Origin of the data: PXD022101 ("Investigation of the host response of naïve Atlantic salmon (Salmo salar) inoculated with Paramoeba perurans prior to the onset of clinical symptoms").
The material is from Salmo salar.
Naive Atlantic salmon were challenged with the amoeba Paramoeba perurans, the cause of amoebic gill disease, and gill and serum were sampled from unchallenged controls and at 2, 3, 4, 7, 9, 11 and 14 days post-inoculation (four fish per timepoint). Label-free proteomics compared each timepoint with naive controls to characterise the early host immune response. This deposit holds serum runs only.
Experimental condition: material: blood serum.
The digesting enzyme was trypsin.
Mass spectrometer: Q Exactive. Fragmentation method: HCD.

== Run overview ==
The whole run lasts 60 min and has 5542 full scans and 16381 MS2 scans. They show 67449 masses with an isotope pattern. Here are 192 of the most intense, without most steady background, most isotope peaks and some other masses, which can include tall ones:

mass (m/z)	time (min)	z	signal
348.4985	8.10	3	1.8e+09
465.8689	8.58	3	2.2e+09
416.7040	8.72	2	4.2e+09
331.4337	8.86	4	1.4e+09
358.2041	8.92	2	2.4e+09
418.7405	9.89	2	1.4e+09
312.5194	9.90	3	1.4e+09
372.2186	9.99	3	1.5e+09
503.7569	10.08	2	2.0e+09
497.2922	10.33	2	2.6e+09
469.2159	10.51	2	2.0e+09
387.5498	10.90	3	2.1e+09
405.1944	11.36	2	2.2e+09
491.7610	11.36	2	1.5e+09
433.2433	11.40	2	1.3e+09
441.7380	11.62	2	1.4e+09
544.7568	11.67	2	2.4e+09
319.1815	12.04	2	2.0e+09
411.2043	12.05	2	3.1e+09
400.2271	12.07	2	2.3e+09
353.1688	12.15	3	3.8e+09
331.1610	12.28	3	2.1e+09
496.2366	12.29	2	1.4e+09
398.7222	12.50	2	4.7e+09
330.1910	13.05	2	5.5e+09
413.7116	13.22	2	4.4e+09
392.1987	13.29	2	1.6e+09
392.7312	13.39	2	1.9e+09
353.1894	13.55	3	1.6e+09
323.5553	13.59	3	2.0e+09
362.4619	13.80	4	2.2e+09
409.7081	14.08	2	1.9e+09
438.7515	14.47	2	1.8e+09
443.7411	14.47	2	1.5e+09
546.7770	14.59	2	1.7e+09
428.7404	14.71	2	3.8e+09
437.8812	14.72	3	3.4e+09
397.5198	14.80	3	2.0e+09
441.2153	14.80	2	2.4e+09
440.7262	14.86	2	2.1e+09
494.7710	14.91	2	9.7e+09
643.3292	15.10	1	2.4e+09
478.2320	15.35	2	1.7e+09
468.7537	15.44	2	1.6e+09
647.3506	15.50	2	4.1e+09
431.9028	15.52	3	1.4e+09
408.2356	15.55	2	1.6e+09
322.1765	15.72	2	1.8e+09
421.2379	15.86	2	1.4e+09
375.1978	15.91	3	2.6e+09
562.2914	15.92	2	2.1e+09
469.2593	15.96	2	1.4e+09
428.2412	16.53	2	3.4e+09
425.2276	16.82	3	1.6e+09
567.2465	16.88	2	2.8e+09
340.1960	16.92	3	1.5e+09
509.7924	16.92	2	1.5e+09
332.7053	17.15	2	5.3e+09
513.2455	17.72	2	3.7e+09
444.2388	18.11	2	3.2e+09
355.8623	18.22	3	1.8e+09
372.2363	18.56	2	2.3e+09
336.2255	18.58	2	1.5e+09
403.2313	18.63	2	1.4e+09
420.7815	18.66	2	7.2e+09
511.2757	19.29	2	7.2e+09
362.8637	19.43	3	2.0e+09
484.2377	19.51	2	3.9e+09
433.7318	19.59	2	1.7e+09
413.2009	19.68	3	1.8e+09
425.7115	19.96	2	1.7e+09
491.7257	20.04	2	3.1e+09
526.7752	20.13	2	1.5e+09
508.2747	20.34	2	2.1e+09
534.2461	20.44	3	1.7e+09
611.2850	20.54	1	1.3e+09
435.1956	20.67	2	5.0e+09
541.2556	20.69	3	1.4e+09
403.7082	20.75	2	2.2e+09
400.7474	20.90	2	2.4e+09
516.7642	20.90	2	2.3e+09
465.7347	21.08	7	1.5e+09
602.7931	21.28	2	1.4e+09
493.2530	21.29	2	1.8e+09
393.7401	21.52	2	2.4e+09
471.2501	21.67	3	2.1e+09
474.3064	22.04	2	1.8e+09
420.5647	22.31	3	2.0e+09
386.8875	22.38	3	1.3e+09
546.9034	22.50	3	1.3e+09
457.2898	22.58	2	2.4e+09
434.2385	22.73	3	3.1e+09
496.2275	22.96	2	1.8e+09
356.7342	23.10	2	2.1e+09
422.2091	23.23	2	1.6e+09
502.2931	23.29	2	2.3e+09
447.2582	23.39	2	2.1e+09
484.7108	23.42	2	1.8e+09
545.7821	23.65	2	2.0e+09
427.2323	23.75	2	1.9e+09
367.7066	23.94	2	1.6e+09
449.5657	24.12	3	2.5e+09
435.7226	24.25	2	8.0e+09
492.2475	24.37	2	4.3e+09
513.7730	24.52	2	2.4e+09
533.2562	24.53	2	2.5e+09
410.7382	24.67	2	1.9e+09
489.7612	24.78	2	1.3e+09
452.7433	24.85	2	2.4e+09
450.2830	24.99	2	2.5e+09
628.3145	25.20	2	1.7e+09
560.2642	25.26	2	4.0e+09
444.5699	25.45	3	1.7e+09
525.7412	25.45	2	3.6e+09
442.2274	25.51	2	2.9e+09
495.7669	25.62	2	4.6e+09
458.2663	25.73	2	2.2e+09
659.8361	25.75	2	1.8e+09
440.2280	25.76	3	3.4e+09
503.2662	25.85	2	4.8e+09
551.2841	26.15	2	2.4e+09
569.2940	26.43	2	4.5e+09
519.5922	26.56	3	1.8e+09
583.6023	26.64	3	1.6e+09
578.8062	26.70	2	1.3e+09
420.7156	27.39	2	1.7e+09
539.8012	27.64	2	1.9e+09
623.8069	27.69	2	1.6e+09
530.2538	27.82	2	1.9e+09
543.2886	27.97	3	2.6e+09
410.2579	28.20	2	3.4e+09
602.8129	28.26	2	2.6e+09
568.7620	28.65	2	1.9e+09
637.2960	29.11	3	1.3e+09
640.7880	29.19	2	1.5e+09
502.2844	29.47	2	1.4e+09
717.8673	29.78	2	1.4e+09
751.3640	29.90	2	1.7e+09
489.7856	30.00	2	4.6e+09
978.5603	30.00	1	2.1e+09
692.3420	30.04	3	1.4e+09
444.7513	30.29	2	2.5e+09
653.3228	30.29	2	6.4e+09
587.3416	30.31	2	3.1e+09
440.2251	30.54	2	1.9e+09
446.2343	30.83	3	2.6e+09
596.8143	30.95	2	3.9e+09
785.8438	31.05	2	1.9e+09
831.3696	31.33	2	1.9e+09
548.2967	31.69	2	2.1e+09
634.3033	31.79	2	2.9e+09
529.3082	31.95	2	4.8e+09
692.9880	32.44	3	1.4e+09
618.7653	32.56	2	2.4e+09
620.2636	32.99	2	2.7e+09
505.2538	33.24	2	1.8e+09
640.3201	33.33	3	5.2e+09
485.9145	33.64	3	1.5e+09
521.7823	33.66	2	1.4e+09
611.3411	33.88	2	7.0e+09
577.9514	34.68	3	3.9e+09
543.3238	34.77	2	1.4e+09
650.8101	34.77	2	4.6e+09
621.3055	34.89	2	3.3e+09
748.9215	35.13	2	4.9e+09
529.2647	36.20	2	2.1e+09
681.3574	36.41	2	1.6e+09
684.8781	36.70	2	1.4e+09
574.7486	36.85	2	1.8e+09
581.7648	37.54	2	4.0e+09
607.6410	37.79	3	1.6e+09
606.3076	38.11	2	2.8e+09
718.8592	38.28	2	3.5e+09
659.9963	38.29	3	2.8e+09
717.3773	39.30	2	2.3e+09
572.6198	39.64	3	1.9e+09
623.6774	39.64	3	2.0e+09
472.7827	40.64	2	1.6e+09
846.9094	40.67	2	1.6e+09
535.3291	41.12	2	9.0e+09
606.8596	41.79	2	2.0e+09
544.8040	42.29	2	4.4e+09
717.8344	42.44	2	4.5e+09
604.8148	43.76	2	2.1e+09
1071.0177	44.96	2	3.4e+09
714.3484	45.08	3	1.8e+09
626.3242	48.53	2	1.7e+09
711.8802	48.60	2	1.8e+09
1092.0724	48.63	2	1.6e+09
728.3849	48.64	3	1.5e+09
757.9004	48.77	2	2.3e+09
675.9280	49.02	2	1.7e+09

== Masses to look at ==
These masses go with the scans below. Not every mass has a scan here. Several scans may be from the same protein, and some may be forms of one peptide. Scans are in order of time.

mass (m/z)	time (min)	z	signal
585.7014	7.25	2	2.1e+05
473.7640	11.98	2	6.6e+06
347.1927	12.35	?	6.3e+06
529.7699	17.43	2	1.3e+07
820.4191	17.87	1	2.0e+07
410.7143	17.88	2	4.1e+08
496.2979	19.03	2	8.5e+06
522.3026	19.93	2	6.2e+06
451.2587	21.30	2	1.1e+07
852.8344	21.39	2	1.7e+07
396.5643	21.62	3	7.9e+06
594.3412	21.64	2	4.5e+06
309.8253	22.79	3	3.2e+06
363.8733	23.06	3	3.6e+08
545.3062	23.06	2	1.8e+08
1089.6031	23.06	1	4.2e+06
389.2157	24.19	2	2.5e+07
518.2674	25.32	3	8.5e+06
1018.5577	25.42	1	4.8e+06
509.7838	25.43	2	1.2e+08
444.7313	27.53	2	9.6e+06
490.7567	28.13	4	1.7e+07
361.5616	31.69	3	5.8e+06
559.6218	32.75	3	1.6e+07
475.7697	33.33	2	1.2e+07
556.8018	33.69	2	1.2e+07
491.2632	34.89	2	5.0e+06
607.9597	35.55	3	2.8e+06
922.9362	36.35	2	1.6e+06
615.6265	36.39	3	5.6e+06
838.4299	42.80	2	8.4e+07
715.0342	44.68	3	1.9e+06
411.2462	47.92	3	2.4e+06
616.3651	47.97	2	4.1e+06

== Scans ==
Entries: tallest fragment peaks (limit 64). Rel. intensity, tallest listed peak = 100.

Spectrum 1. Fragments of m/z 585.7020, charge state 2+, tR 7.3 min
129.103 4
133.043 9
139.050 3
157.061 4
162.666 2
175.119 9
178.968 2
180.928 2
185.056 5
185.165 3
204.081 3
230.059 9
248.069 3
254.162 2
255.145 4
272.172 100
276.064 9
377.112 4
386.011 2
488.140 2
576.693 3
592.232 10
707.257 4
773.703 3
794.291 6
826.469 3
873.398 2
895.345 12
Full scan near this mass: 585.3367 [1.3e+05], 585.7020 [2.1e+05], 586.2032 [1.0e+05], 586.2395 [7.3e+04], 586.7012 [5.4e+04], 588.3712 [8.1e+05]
Fragment annotation:
133.043  a1
175.119  y1
248.069  a2
254.162  y2-H2O
255.145  y2-NH3
272.172  y2
276.064  b2
377.112  b3
576.693  precursor-H2O^2
592.232  y4
707.257  y5
794.291  y6
895.345  y7
Candidates: {"C[Carbamidomethyl]DTSDC[Carbamidomethyl]C[Carbamidomethyl]PR": "99%"}
From: von Willebrand factor (vwf, A0ABM3CDC4)

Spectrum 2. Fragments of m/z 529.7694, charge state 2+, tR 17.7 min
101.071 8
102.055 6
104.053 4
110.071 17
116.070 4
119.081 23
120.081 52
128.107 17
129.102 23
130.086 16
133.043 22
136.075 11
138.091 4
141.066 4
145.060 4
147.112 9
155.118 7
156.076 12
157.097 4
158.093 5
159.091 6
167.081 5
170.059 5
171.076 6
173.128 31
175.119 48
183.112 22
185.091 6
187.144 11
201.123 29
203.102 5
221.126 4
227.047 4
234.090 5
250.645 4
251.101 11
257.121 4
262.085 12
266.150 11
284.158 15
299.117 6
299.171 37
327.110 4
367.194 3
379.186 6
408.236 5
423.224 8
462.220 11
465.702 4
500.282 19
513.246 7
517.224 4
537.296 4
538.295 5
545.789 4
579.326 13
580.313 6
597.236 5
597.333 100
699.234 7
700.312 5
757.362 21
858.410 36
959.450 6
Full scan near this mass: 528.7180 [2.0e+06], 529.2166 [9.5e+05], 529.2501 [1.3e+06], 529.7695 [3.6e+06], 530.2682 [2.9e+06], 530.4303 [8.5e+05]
Fragment annotation:
133.043  imm. C(cam)
158.093  y1-NH3
173.128  a2
175.119  y1
183.112  b2-H2O
185.091  internal-TT-H2O
201.123  b2
203.102  internal-TT
234.090  internal-TC[Carbamidomethyl]-CO
250.645  y4^2
262.085  internal-TC[Carbamidomethyl]
284.158  b3-H2O
299.171  y5^2
379.186  y6^2
423.224  internal-PPLD
500.282  y4
579.326  y5-H2O
580.313  y5-NH3
597.333  y5
757.362  y6
858.410  y7
959.450  y8
Candidates: {"VTTC[Carbamidomethyl]PPLDR": "99%"}
From: von Willebrand factor (vwf, A0ABM3CDC4)

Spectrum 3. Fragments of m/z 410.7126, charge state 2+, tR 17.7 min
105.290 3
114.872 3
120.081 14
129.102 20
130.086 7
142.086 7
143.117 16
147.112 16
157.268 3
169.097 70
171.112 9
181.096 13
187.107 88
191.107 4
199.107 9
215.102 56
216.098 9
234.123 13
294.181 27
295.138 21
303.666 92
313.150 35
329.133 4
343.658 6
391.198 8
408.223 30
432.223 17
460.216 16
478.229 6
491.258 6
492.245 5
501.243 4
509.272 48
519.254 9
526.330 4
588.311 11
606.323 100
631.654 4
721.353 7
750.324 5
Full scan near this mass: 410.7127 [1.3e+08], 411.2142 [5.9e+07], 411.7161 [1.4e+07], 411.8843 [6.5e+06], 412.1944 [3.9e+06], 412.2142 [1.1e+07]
Fragment annotation:
120.081  imm. F
129.102  y1-H2O
130.086  y1-NH3
147.112  y1
171.112  internal-PT-CO
181.096  internal-PT-H2O
187.107  a2
199.107  internal-PT
215.102  b2
216.098  internal-TN
294.181  y2
295.138  internal-PTN-H2O
303.666  y5^2
313.150  internal-PTN
391.198  y3-NH3
408.223  y3
460.216  internal-PTNF
491.258  y4-H2O
492.245  y4-NH3
509.272  y4
588.311  y5-H2O
606.323  y5
721.353  y6
Candidates: {"VDPTNFK": "99%"}
From: Hemoglobin subunit alpha-4 (HBA4, B5XD73) (or a close relative)

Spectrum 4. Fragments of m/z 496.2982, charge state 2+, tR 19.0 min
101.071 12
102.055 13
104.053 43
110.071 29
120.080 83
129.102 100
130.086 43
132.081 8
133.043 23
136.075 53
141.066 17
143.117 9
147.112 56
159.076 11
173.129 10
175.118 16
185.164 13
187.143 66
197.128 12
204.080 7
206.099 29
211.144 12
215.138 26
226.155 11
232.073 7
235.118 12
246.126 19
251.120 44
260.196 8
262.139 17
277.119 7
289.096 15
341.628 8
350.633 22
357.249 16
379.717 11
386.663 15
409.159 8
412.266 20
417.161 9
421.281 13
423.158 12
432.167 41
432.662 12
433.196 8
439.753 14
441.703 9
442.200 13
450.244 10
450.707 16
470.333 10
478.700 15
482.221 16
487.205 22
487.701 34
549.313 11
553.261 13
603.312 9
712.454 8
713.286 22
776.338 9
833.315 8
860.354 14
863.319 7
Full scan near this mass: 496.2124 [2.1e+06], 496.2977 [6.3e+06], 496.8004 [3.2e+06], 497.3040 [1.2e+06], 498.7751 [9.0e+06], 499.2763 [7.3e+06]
Fragment annotation: no assignments
Candidates: unidentified

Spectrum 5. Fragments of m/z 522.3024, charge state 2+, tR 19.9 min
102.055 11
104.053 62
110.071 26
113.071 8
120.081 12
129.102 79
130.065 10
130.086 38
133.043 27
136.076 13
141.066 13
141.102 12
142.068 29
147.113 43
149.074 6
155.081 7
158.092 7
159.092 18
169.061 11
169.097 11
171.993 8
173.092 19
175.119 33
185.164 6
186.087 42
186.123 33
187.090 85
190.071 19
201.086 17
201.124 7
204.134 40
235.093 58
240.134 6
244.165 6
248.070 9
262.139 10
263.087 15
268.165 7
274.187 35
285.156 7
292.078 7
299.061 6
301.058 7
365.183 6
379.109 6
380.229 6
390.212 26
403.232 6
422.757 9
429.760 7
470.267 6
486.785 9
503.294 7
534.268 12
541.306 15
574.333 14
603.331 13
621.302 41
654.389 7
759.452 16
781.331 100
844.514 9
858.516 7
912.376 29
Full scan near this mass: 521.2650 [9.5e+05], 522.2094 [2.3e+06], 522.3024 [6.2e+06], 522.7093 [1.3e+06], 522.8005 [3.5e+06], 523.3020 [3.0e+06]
Fragment annotation:
129.102  y1-H2O
130.086  y1-NH3
147.113  y1
158.092  a2
159.092  imm. W
169.061  b2-NH3
186.087  b2
186.123  y2-H2O
204.134  y2
285.156  b3
380.229  y6^2
390.212  y3
429.760  y7^2
470.267  b4
486.785  y8^2
503.294  y4
541.306  b5
574.333  y5
654.389  b6
759.452  y6
858.516  y7
Candidates: {"ANVK[Carbamidomethyl]AIWGK": "90%"}
From: Hemoglobin subunit alpha-4 (HBA4, B5XD73) (or a close relative)

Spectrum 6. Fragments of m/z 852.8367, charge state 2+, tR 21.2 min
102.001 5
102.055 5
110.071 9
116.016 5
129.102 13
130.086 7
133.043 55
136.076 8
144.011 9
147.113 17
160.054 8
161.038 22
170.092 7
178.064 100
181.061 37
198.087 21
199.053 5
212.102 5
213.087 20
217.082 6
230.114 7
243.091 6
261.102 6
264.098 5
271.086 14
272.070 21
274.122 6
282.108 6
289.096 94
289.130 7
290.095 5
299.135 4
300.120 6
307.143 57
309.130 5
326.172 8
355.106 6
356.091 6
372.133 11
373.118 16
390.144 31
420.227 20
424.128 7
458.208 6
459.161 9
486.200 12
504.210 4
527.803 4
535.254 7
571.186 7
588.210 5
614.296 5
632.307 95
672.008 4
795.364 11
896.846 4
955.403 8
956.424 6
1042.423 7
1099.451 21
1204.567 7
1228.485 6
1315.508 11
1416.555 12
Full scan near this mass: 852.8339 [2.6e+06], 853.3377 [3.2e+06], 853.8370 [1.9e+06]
Fragment annotation:
102.055  imm. E
129.102  y1-H2O
130.086  y1-NH3
133.043  a1
136.076  imm. Y
147.113  y1
212.102  internal-QT-H2O
213.087  internal-PD
217.082  internal-SE
230.114  internal-QT
261.102  a2
271.086  b2-H2O
272.070  b2-NH3
274.122  internal-LC[Carbamidomethyl]
289.096  b2
289.130  y2-H2O
307.143  y2
326.172  internal-PDL
372.133  b3-H2O
373.118  b3-NH3
390.144  b3
420.227  y3
459.161  b4-H2O
486.200  internal-PDLC[Carbamidomethyl]
535.254  y4
588.210  b5-H2O
614.296  y5-H2O
632.307  y5
795.364  y6
955.403  y7
1042.423  y8
1099.451  y9
1228.485  y10
Candidates: {"C[Carbamidomethyl]QTSEGSC[Carbamidomethyl]YPDLC[Carbamidomethyl]K": "99%"}
From: Complement C1q subcomponent subunit B (LOC106597563, A0A1S3QRS8)

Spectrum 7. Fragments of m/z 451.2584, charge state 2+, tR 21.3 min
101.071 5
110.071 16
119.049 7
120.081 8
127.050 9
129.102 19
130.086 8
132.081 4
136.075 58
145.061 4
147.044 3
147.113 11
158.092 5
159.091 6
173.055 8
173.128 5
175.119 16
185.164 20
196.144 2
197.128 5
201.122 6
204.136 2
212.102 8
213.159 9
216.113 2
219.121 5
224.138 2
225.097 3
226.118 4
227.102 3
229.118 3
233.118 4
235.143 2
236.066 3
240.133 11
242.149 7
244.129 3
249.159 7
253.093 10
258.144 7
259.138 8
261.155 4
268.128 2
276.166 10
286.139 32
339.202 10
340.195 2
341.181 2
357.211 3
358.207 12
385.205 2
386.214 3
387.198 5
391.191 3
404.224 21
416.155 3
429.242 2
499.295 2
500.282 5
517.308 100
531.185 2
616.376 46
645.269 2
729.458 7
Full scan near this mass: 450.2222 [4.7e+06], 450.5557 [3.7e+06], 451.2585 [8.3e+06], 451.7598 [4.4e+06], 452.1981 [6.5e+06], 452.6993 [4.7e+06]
Fragment annotation:
101.071  imm. Q
145.061  a2
158.092  y1-NH3
173.055  b2
175.119  y1
185.164  internal-LV-CO
201.122  internal-DL-CO
213.159  internal-LV
229.118  internal-DL
242.149  internal-LQ
258.144  a3
259.138  y2-NH3
268.128  b3-H2O
276.166  y2
286.139  b3
357.211  a4
385.205  b4
386.214  y3-H2O
387.198  y3-NH3
404.224  y3
499.295  y4-H2O
500.282  y4-NH3
517.308  y4
616.376  y5
729.458  y6
Candidates: {"GDLVLQTR": "99%"}
From: von Willebrand factor (vwf, A0ABM3CDC4)

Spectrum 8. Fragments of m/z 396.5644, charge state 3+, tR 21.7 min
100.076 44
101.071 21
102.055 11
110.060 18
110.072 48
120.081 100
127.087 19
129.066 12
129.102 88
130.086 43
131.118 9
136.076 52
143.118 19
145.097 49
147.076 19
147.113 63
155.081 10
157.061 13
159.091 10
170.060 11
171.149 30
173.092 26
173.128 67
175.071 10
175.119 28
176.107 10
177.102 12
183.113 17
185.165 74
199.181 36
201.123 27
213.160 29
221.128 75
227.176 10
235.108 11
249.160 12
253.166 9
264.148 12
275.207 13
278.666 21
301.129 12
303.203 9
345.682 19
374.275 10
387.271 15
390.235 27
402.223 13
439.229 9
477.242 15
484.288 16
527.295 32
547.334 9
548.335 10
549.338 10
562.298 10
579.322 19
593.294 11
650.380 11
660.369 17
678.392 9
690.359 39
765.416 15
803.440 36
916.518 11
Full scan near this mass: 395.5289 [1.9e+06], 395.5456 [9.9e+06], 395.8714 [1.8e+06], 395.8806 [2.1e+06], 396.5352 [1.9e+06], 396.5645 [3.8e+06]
Fragment annotation:
110.072  imm. H
129.102  y1-H2O
130.086  y1-NH3
136.076  imm. Y
145.097  a2
147.113  y1
155.081  b2-H2O
173.092  b2
264.148  y5^2
303.203  y3
345.682  y6^2
390.235  y4
402.223  y7^2
527.295  y5
690.359  y6
803.440  y7
916.518  y8
Candidates: {"ATVLLYHSGVK": "99%"}
From: von Willebrand factor (vwf, A0ABM3CDC4)

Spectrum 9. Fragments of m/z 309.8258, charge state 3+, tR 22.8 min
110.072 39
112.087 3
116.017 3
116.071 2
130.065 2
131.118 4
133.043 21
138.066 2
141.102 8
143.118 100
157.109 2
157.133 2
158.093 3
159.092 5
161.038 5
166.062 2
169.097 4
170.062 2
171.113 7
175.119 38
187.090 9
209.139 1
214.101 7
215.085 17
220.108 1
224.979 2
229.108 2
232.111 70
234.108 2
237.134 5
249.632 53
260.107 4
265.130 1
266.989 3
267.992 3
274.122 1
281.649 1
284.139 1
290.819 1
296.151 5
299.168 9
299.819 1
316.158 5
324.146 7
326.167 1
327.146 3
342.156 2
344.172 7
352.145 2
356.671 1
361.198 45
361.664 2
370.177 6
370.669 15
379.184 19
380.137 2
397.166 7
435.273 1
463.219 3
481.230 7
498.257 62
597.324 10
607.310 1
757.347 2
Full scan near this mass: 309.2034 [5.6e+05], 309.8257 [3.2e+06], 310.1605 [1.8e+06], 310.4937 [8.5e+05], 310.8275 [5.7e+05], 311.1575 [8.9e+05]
Fragment annotation:
110.072  imm. H
112.087  imm. R-NH3
133.043  imm. C(cam)
143.118  a2
157.109  y1-H2O
158.093  y1-NH3
159.092  imm. W
171.113  b2
175.119  y1
209.139  internal-VH-CO
232.111  internal-C[Carbamidomethyl]V-CO
237.134  internal-VH
249.632  y3^2
260.107  internal-C[Carbamidomethyl]V
274.122  internal-LC[Carbamidomethyl]
284.139  b5^2
290.819  y6^3
296.151  internal-HW-CO
299.168  y4^2
324.146  internal-HW
344.172  y2-NH3
361.198  y2
370.669  y5-NH3^2
379.184  y5^2
397.166  internal-C[Carbamidomethyl]VH
481.230  y3-NH3
498.257  y3
597.324  y4
Candidates: {"GLC[Carbamidomethyl]VHWR": "99%"}
From: von Willebrand factor (vwf, A0ABM3CDC4)

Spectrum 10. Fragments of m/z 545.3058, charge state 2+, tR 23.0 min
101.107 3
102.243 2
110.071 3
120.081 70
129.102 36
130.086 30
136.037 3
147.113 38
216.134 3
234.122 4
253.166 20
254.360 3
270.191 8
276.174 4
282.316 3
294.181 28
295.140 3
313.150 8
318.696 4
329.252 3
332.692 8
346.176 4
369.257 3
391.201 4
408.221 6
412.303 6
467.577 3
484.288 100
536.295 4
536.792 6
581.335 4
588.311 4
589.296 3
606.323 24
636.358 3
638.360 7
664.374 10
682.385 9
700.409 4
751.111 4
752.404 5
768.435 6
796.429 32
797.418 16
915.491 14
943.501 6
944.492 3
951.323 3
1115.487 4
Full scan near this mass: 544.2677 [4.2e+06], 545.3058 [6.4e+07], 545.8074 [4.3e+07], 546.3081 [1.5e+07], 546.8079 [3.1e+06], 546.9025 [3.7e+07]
Against scan 3, this peptide measures about 269.19 Da heavier. Shared peaks include that scan's y1, y2, y3 and y5. Moved by the same mass: scan 3's b2 to 484.288 (b4 here).
Fragment annotation:
101.107  imm. K
120.081  imm. F
129.102  y1-H2O
130.086  y1-NH3
147.113  y1
253.166  b2-NH3
270.191  b2
294.181  y2
295.140  internal-PTN-H2O
313.150  internal-PTN
332.692  b6-H2O^2
369.257  b3
391.201  y3-NH3
408.221  y3
484.288  b4
536.295  precursor-H2O^2
536.792  precursor-NH3^2
581.335  b5
588.311  y5-H2O
589.296  y5-NH3
606.323  y5
664.374  b6-H2O
682.385  b6
768.435  a7
796.429  b7
943.501  b8
Candidates: {"LRVDPTNFK": "99%"}
From: Hemoglobin subunit alpha-4 (HBA4, B5XD73) (or a close relative)

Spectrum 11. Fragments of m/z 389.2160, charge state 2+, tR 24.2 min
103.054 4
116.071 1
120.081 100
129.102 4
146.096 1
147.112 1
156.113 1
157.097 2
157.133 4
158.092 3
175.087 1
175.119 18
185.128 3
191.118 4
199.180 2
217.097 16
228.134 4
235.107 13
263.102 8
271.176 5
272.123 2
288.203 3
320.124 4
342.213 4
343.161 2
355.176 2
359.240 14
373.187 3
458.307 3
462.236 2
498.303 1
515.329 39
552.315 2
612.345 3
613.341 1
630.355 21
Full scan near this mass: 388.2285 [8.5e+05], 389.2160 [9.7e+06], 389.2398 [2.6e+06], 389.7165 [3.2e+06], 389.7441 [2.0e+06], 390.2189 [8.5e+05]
Fragment annotation:
120.081  imm. F
129.102  internal-GV-CO
157.097  internal-GV
157.133  internal-AL-CO
158.092  y1-NH3
175.119  y1
185.128  internal-AL
228.134  internal-GVA
235.107  a2
263.102  b2
271.176  y2-NH3
272.123  internal-DGV
288.203  y2
320.124  b3
342.213  y3-NH3
343.161  internal-DGVA
359.240  y3
458.307  y4
498.303  y5-NH3
515.329  y5
612.345  y6-H2O
630.355  y6
Candidates: {"FDGVALR": "99%"}
From: von Willebrand factor (vwf, A0ABM3CDC4)

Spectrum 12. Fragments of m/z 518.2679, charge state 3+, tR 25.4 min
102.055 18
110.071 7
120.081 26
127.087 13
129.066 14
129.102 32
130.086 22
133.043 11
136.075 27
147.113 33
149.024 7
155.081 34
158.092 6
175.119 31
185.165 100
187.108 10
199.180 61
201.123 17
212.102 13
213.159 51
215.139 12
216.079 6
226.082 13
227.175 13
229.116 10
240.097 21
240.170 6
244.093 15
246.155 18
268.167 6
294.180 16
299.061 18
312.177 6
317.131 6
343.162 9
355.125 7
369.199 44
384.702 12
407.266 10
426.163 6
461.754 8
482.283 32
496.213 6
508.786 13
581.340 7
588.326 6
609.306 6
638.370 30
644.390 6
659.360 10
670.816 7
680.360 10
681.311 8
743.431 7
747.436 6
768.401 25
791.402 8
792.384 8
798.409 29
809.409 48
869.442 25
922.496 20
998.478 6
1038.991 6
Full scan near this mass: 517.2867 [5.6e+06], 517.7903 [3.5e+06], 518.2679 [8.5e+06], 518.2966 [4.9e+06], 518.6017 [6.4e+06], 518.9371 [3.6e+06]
Fragment annotation:
102.055  imm. E
110.071  imm. H
133.043  imm. C(cam)
158.092  y1-NH3
175.119  y1
185.165  a2
213.159  b2
312.177  y2
343.162  internal-VEN
369.199  y3
482.283  y4
638.370  y6
670.816  y12^2
798.409  y7
869.442  y8
998.478  y9
Candidates: {"VLVENEAC[Carbamidomethyl]GVIGHR": "99%"}
From: von Willebrand factor (vwf, A0ABM3CDC4)

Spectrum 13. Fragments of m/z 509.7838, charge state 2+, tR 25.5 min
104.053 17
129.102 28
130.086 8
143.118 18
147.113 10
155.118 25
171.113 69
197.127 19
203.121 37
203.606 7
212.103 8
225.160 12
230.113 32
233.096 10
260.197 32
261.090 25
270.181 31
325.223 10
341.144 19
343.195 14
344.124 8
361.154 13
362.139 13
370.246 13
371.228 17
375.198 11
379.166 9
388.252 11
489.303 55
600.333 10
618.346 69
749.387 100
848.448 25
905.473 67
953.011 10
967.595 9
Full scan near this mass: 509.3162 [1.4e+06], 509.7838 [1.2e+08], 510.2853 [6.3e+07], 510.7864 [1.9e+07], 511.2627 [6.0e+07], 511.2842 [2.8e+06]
Fragment annotation:
104.053  imm. M
129.102  y1-H2O
130.086  y1-NH3
143.118  a2
147.113  y1
171.113  b2
212.103  internal-TQ-H2O
230.113  internal-TQ
233.096  internal-ME-CO
260.197  y2
261.090  internal-ME
270.181  b3
343.195  internal-TQL
362.139  internal-MET
370.246  y3-H2O
371.228  y3-NH3
375.198  y6^2
388.252  y3
489.303  y4
600.333  y5-H2O
618.346  y5
749.387  y6
848.448  y7
905.473  y8
Candidates: {"LGVMETQLK": "99%"}
From: Complement C1q subcomponent subunit B (LOC106597563, A0A1S3QRS8)

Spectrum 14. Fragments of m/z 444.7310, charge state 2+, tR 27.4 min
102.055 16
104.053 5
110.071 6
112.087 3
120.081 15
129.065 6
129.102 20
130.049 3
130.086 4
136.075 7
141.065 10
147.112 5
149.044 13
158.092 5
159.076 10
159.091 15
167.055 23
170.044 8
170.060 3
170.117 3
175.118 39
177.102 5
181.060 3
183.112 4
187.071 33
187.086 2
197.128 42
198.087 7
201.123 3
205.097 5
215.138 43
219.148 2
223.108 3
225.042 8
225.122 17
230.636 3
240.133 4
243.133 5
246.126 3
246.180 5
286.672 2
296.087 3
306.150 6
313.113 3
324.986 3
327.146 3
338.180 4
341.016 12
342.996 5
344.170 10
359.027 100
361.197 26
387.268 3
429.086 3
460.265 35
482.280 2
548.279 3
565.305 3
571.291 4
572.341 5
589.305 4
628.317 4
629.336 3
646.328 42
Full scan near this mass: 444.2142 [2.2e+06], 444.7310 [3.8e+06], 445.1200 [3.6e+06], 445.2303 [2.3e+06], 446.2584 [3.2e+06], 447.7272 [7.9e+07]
Fragment annotation:
102.055  a1
112.087  imm. R-NH3
158.092  y1-NH3
159.091  imm. W
175.118  y1
215.138  a2
225.122  b2-H2O
243.133  b2
344.170  y2-NH3
361.197  y2
460.265  y3
571.291  y4-H2O
589.305  y4
628.317  y5-H2O
646.328  y5
Candidates: {"ELGEVWR": "99%"}
From: von Willebrand factor (vwf, A0ABM3CDC4)

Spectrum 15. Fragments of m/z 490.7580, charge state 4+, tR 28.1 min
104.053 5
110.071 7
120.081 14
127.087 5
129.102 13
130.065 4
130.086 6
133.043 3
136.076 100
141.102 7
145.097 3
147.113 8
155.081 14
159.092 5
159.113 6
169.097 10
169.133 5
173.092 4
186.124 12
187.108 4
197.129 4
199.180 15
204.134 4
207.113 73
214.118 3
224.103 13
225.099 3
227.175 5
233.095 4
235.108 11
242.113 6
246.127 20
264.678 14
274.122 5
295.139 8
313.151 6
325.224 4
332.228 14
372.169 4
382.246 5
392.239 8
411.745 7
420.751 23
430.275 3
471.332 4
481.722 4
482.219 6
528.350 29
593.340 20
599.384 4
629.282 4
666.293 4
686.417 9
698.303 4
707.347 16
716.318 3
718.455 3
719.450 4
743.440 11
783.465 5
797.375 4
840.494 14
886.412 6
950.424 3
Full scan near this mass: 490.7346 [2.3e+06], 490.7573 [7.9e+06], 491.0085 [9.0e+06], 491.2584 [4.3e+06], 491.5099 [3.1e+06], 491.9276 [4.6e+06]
Fragment annotation:
110.071  imm. H
120.081  imm. F
127.087  internal-PG-CO
129.102  y1-H2O
130.086  y1-NH3
136.076  imm. Y
141.102  internal-AP-CO
147.113  y1
155.081  internal-PG
159.092  imm. W
159.113  internal-SV-CO
169.097  internal-AP
169.133  internal-PV-CO
187.108  internal-SV
197.129  internal-PV
207.113  a2
224.103  internal-PGS-H2O
225.099  internal-SH
235.108  b2
242.113  internal-PGS
264.678  y4^2
313.151  internal-APGS
332.228  y2
372.169  internal-FSH
382.246  internal-PVK[Carbamidomethyl]
411.745  y8-H2O^2
420.751  y8^2
528.350  y4
599.384  y5
686.417  y6
743.440  y7
840.494  y8
950.424  b8
Candidates: {"AYFSHWASVAPGSAPVK[Carbamidomethyl]K": "65%", "AYFSHWASVAPGSAPVKK[Carbamidomethyl]": "5%", "other": "30%"}
Same sequence; the site is what is uncertain.
From: Hemoglobin subunit alpha-4 (HBA4, B5XD73) (or a close relative), if the peptide is right

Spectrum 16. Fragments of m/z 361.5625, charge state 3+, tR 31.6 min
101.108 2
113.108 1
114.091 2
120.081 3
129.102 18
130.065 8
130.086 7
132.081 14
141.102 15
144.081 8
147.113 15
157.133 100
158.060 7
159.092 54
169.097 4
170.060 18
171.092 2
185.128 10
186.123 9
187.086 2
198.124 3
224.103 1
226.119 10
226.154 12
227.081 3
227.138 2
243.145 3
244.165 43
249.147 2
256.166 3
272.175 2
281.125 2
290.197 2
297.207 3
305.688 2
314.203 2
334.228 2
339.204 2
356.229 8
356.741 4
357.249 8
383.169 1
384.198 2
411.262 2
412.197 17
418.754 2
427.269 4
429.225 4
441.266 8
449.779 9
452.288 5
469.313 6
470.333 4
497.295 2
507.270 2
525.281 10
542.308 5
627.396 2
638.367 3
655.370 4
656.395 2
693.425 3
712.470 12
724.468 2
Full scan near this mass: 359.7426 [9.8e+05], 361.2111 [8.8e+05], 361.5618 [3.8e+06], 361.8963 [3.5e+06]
Fragment annotation:
101.108  imm. K
129.102  y1-H2O
130.086  y1-NH3
147.113  y1
157.133  a2
159.092  imm. W
185.128  b2
226.154  y2-H2O
227.138  y2-NH3
243.145  internal-GK[Carbamidomethyl]
244.165  y2
356.229  internal-GK[Carbamidomethyl]I
356.741  y6^2
357.249  y3
429.225  internal-WGK[Carbamidomethyl]
441.266  y7-NH3^2
449.779  y7^2
469.313  internal-GK[Carbamidomethyl]IL
470.333  y4
542.308  internal-IWGK[Carbamidomethyl]
712.470  y6
Candidates: {"AIWGK[Carbamidomethyl]ILPK": "75%", "other": "25%"}
From: Hemoglobin subunit alpha-4 (HBA4, B5XD73) (or a close relative), if the peptide is right

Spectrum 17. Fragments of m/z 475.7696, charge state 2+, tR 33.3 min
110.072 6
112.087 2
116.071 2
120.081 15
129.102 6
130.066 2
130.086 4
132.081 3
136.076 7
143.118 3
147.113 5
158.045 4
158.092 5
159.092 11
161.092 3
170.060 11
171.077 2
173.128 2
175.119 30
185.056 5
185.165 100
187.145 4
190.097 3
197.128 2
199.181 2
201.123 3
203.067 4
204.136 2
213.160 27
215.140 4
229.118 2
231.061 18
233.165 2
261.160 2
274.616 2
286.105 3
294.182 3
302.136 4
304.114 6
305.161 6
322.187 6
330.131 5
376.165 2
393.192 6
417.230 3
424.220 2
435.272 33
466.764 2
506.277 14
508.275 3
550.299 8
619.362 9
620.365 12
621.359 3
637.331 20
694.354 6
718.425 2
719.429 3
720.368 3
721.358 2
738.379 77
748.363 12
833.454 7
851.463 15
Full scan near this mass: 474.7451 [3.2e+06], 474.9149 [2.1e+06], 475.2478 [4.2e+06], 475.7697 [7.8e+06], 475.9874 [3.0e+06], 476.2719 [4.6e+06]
Fragment annotation:
112.087  imm. R-NH3
120.081  imm. F
158.092  y1-NH3
175.119  y1
185.056  internal-SD-H2O
185.165  a2
187.145  internal-LT-CO
197.128  internal-LT-H2O
201.123  internal-DL-CO
203.067  internal-SD
213.160  b2
215.140  internal-LT
229.118  internal-DL
233.165  internal-LF-CO
261.160  internal-LF
286.105  internal-TSD-H2O
304.114  internal-TSD
305.161  y2-NH3
322.187  y2
417.230  y7-H2O^2
435.272  y3
466.764  precursor-H2O^2
550.299  y4
637.331  y5
720.368  y6-H2O
721.358  y6-NH3
738.379  y6
833.454  y7-H2O
851.463  y7
Candidates: {"VLTSDLFR": "99%"}
From: von Willebrand factor (vwf, A0ABM3CDC4)

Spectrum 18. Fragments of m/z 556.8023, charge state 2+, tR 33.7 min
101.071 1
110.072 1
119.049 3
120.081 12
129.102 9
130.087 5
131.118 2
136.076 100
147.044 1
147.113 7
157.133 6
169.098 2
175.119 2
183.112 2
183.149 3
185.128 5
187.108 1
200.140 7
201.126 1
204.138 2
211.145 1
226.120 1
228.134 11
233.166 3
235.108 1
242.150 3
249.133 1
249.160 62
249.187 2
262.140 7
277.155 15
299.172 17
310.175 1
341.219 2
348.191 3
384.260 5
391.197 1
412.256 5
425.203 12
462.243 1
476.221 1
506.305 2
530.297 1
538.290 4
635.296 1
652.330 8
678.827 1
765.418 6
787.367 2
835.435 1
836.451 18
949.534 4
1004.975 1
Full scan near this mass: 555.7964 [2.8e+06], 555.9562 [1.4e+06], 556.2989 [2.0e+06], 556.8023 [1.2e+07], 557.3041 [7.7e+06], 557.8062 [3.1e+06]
Fragment annotation:
129.102  y1-H2O
130.087  y1-NH3
136.076  imm. Y
147.113  y1
157.133  internal-LA-CO
185.128  internal-LA
200.140  internal-IN-CO
228.134  internal-IN
249.160  a2
262.140  y2
277.155  b2
299.172  internal-AIN
341.219  internal-INI
348.191  b3
391.197  internal-NIY
412.256  internal-LAIN
425.203  y3
538.290  y4
652.330  y5
765.418  y6
836.451  y7
949.534  y8
Candidates: {"YLAINIYDK": "99%"}
From: von Willebrand factor (vwf, A0ABM3CDC4)

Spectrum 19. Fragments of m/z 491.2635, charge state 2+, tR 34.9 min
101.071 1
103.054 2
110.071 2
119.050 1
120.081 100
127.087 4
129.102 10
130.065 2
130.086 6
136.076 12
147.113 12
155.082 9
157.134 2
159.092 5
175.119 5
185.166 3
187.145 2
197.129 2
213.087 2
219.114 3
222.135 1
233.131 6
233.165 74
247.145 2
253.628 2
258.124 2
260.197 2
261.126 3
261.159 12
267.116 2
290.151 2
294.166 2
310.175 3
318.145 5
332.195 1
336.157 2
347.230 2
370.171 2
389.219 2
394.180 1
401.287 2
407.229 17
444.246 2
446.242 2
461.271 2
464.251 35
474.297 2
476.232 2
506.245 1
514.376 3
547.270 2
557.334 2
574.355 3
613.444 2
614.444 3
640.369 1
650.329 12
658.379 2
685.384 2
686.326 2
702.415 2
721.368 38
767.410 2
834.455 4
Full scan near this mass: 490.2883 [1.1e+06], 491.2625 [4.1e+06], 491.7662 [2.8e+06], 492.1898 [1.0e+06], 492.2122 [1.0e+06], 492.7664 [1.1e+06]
Fragment annotation:
120.081  imm. F
127.087  internal-GP-CO
129.102  y1-H2O
130.086  y1-NH3
136.076  imm. Y
147.113  y1
155.082  internal-GP
159.092  imm. W
233.165  a2
258.124  internal-AW
261.126  internal-PY
261.159  b2
310.175  y2
318.145  internal-GPY
332.195  b3
389.219  y3-H2O
407.229  y3
446.242  y4-H2O
464.251  y4
650.329  y5
721.368  y6
834.455  y7
Candidates: {"FIAWGPYK": "99%"}
From: Cadherin-11 (LOC106561988, A0A1S3KTK4)
Likely also present: KLDSITLQINSLK, charge 3, m/z 491.63; its peaks: y2 260.197, y3 347.230, b4 444.246, y4 461.271, y5 574.355, b6 658.379, y6 702.415

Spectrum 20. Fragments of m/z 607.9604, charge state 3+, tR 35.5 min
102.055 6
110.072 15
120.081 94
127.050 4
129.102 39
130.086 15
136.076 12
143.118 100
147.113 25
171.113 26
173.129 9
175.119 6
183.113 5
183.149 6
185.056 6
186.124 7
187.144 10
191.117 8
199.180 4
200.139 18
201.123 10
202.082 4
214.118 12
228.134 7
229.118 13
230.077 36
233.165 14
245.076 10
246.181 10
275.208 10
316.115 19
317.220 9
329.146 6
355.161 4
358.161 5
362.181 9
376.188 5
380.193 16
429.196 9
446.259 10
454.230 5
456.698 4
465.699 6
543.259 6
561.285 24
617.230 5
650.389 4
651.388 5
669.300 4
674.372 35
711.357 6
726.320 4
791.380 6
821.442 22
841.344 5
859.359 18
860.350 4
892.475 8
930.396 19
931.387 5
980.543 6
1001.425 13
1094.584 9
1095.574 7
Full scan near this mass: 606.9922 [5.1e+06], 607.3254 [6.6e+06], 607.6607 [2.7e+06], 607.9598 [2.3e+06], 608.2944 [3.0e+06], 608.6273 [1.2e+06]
Fragment annotation:
102.055  a1
110.072  imm. H
120.081  imm. F
129.102  y1-H2O
130.086  y1-NH3
136.076  imm. Y
143.118  internal-AV-CO
147.113  y1
171.113  internal-AV
201.123  internal-LD-CO
202.082  internal-SGG
229.118  internal-LD
230.077  internal-GGD
245.076  internal-DE
246.181  y2
316.115  internal-DEA
317.220  y3
358.161  internal-LDE
362.181  b3-H2O
376.188  internal-FLD
380.193  b3
429.196  internal-LDEA
446.259  y4
456.698  b9-H2O^2
465.699  b9^2
543.259  b4
561.285  y5
669.300  b6-H2O
674.372  y6
726.320  b7-H2O
821.442  y7
841.344  b8-H2O
859.359  b8
892.475  y8
930.396  b9
1001.425  b10
Candidates: {"ELHYSGGDAAFLDEAVK": "99%"}
From: von Willebrand factor (vwf, A0ABM3CDC4)

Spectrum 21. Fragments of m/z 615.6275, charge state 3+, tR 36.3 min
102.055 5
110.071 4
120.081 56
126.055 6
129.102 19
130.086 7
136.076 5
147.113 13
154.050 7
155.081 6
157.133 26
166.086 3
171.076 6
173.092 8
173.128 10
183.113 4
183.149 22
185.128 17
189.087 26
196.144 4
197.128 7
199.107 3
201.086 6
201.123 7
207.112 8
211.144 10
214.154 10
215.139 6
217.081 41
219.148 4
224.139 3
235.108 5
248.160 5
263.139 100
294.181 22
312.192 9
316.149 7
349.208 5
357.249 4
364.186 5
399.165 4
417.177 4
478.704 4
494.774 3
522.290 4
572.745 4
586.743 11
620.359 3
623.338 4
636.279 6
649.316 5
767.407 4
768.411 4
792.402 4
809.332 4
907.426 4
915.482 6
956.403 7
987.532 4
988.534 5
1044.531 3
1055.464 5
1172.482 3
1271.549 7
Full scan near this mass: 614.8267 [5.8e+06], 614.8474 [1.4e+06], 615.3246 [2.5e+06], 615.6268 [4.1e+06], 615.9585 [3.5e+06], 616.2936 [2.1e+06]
Fragment annotation:
102.055  imm. E
110.071  imm. H
120.081  imm. F
166.086  y1
183.149  internal-PI-CO
189.087  a2
197.128  internal-VP
199.107  internal-TP
207.112  internal-FS-CO
211.144  internal-PI
215.139  internal-IT
217.081  b2
235.108  internal-FS
263.139  y2
294.181  internal-PIT-H2O
312.192  internal-PIT
316.149  b3
364.186  y3
586.743  b10^2
636.279  b11^2
1172.482  b10
1271.549  b11
Candidates: {"SEVFSSC[Carbamidomethyl]HTHVPITPF": "85%", "other": "15%"}
From: von Willebrand factor (vwf, A0ABM3CDC4)

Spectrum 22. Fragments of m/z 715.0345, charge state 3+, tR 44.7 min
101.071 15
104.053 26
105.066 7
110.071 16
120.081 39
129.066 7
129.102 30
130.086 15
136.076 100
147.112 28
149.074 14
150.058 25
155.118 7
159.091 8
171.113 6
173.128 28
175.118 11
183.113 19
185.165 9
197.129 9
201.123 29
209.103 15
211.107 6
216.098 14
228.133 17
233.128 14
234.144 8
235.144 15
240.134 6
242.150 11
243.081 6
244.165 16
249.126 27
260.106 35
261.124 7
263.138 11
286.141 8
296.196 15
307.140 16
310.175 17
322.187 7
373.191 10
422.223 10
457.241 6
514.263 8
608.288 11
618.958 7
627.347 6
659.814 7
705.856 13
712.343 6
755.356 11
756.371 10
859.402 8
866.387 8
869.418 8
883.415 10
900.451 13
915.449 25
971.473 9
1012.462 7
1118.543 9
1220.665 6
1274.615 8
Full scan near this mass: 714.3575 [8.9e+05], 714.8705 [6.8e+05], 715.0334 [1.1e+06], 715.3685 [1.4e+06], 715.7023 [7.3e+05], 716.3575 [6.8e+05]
Fragment annotation:
101.071  internal-AG-CO
110.071  imm. H
120.081  imm. F
129.066  internal-AG
129.102  y1-H2O
130.086  y1-NH3
136.076  imm. Y
147.112  y1
171.113  internal-LG
173.128  a2
183.113  b2-H2O
201.123  b2
216.098  internal-AGS
233.128  internal-PY-CO
249.126  y4-NH3^2
261.124  internal-PY
296.196  b3-H2O
310.175  y2
422.223  y7^2
457.241  y3
514.263  y4
627.347  y5
883.415  y8-NH3
900.451  y8
915.449  y17^2
971.473  y9
1118.543  y10
Candidates: {"LSLPYASHGVFAGSELGFYK": "99%"}
From: von Willebrand factor (vwf, A0ABM3CDC4)

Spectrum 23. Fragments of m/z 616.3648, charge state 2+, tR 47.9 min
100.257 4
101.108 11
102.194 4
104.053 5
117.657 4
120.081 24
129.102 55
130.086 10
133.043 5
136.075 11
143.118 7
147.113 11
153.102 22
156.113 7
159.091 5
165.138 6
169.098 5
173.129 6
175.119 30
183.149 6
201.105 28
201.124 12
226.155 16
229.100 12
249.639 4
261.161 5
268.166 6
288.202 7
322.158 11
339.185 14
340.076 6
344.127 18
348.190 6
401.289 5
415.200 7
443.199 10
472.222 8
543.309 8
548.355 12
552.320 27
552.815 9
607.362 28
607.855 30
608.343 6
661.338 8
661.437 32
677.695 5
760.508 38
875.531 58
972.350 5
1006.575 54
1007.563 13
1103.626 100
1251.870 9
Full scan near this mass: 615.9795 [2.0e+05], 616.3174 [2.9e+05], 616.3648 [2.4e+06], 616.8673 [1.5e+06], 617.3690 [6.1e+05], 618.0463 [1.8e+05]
Fragment annotation:
101.108  a1
104.053  imm. M
120.081  imm. F
175.119  y1
201.105  internal-PM-CO
226.155  b2
229.100  internal-PM
261.161  internal-LF
288.202  y2
339.185  b3-H2O
344.127  internal-PMD
401.289  y3
443.199  internal-PMDV
472.222  b4
543.309  y9-H2O^2
548.355  y4
552.320  y9^2
607.362  precursor-H2O^2
607.855  precursor-NH3^2
661.437  y5
760.508  y6
875.531  y7
1006.575  y8
1103.626  y9
Candidates: {"KPMDVLFLLR": "99%"}
From: von Willebrand factor (vwf, A0ABM3CDC4)

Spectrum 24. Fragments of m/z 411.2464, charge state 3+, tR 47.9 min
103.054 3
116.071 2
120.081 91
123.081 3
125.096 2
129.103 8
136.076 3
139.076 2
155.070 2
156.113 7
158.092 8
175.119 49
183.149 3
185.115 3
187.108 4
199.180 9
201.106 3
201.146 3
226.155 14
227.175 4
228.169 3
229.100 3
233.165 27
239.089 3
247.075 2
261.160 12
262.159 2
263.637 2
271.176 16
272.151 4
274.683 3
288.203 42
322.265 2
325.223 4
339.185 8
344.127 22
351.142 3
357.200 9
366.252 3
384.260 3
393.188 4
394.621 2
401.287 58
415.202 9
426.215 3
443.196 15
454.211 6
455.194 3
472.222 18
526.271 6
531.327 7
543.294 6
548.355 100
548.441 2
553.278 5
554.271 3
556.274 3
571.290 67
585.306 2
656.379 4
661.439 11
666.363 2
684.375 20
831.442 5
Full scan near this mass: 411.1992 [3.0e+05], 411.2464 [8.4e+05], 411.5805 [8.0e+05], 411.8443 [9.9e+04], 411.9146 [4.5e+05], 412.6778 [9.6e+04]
Same neutral mass as scan 23, in a different charge state and at about the same time. The peaks in common include that scan's b2, b4, y1, y2, y3, y4 and y5.
Fragment annotation:
120.081  imm. F
158.092  y1-NH3
175.119  y1
199.180  internal-LL-CO
201.106  internal-PM-CO
201.146  y3^2
226.155  b2
227.175  internal-LL
229.100  internal-PM
233.165  internal-LF-CO
247.075  internal-MD
261.160  internal-LF
271.176  y2-NH3
274.683  y4^2
288.203  y2
339.185  b3-H2O
344.127  internal-PMD
384.260  y3-NH3
401.287  y3
443.196  internal-PMDV
454.211  b4-H2O
455.194  b4-NH3
472.222  b4
531.327  y4-NH3
543.294  a5
548.355  y4
553.278  b5-H2O
571.290  b5
656.379  a6
661.439  y5
666.363  b6-H2O
684.375  b6
831.442  b7
Candidates: {"KPMDVLFLLR": "99%"}
From: von Willebrand factor (vwf, A0ABM3CDC4)

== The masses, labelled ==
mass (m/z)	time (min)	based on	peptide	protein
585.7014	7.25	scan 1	C[Carbamidomethyl]DTSDC[Carbamidomethyl]C[Carbamidomethyl]PR	vwf
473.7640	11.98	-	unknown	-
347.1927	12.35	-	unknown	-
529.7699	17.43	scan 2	VTTC[Carbamidomethyl]PPLDR	vwf
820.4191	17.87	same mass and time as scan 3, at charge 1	VDPTNFK	HBA4 (or a close relative)
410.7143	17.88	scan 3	VDPTNFK	HBA4 (or a close relative)
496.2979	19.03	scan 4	unknown	-
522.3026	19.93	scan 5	ANVK[Carbamidomethyl]AIWGK	HBA4 (or a close relative)
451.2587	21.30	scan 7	GDLVLQTR	vwf
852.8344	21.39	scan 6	C[Carbamidomethyl]QTSEGSC[Carbamidomethyl]YPDLC[Carbamidomethyl]K	Complement C1q subcomponent subunit B (A0A1S3QRS8)
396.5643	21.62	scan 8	ATVLLYHSGVK	vwf
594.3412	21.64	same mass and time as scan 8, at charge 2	ATVLLYHSGVK	vwf
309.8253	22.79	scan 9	GLC[Carbamidomethyl]VHWR	vwf
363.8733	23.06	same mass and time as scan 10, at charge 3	LRVDPTNFK	HBA4 (or a close relative)
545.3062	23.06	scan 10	LRVDPTNFK	HBA4 (or a close relative)
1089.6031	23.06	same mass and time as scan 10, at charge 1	LRVDPTNFK	HBA4 (or a close relative)
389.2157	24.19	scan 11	FDGVALR	vwf
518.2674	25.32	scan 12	VLVENEAC[Carbamidomethyl]GVIGHR	vwf
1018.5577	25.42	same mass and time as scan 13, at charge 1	LGVMETQLK	Complement C1q subcomponent subunit B (A0A1S3QRS8)
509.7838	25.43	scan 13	LGVMETQLK	Complement C1q subcomponent subunit B (A0A1S3QRS8)
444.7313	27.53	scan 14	ELGEVWR	vwf
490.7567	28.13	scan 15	AYFSHWASVAPGSAPVK[Carbamidomethyl]K (uncertain)	HBA4 (or a close relative), if the peptide is right
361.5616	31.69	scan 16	AIWGK[Carbamidomethyl]ILPK (uncertain)	HBA4 (or a close relative), if the peptide is right
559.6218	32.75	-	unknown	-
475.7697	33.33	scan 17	VLTSDLFR	vwf
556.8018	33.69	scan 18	YLAINIYDK	vwf
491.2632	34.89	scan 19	FIAWGPYK	Cadherin-11 (A0A1S3KTK4)
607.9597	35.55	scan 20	ELHYSGGDAAFLDEAVK	vwf
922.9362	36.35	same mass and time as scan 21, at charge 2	SEVFSSC[Carbamidomethyl]HTHVPITPF	vwf
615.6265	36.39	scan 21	SEVFSSC[Carbamidomethyl]HTHVPITPF	vwf
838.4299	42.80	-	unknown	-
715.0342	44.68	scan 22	LSLPYASHGVFAGSELGFYK	vwf
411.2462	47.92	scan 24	KPMDVLFLLR	vwf
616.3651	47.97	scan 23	KPMDVLFLLR	vwf

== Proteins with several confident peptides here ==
- Scans 1, 2, 7, 8, 9, 11, 12, 14, 17, 18, 20, 21, 22, 23 and 24: 14 peptides of von Willebrand factor (vwf, A0ABM3CDC4). These scans cover residues 104-123, 906-919, 1056-1063, 1309-1319, 1336-1361, 1736-1745, 2020-2026, 2208-2223, 2252-2258, 2594-2600, 2644-2652 and 2761-2777 of its 2891 residues.
- Scans 3, 5 and 10: 3 peptides of Hemoglobin subunit alpha-4 (HBA4, B5XD73). These scans cover residues 9-17 and 93-101 of its 143 residues. Scans 15 and 16 may belong here too.
- Scans 6 and 13: 2 peptides of Complement C1q subcomponent subunit B (LOC106597563, A0A1S3QRS8). These scans cover residues 36-49 and 68-76 of its 224 residues.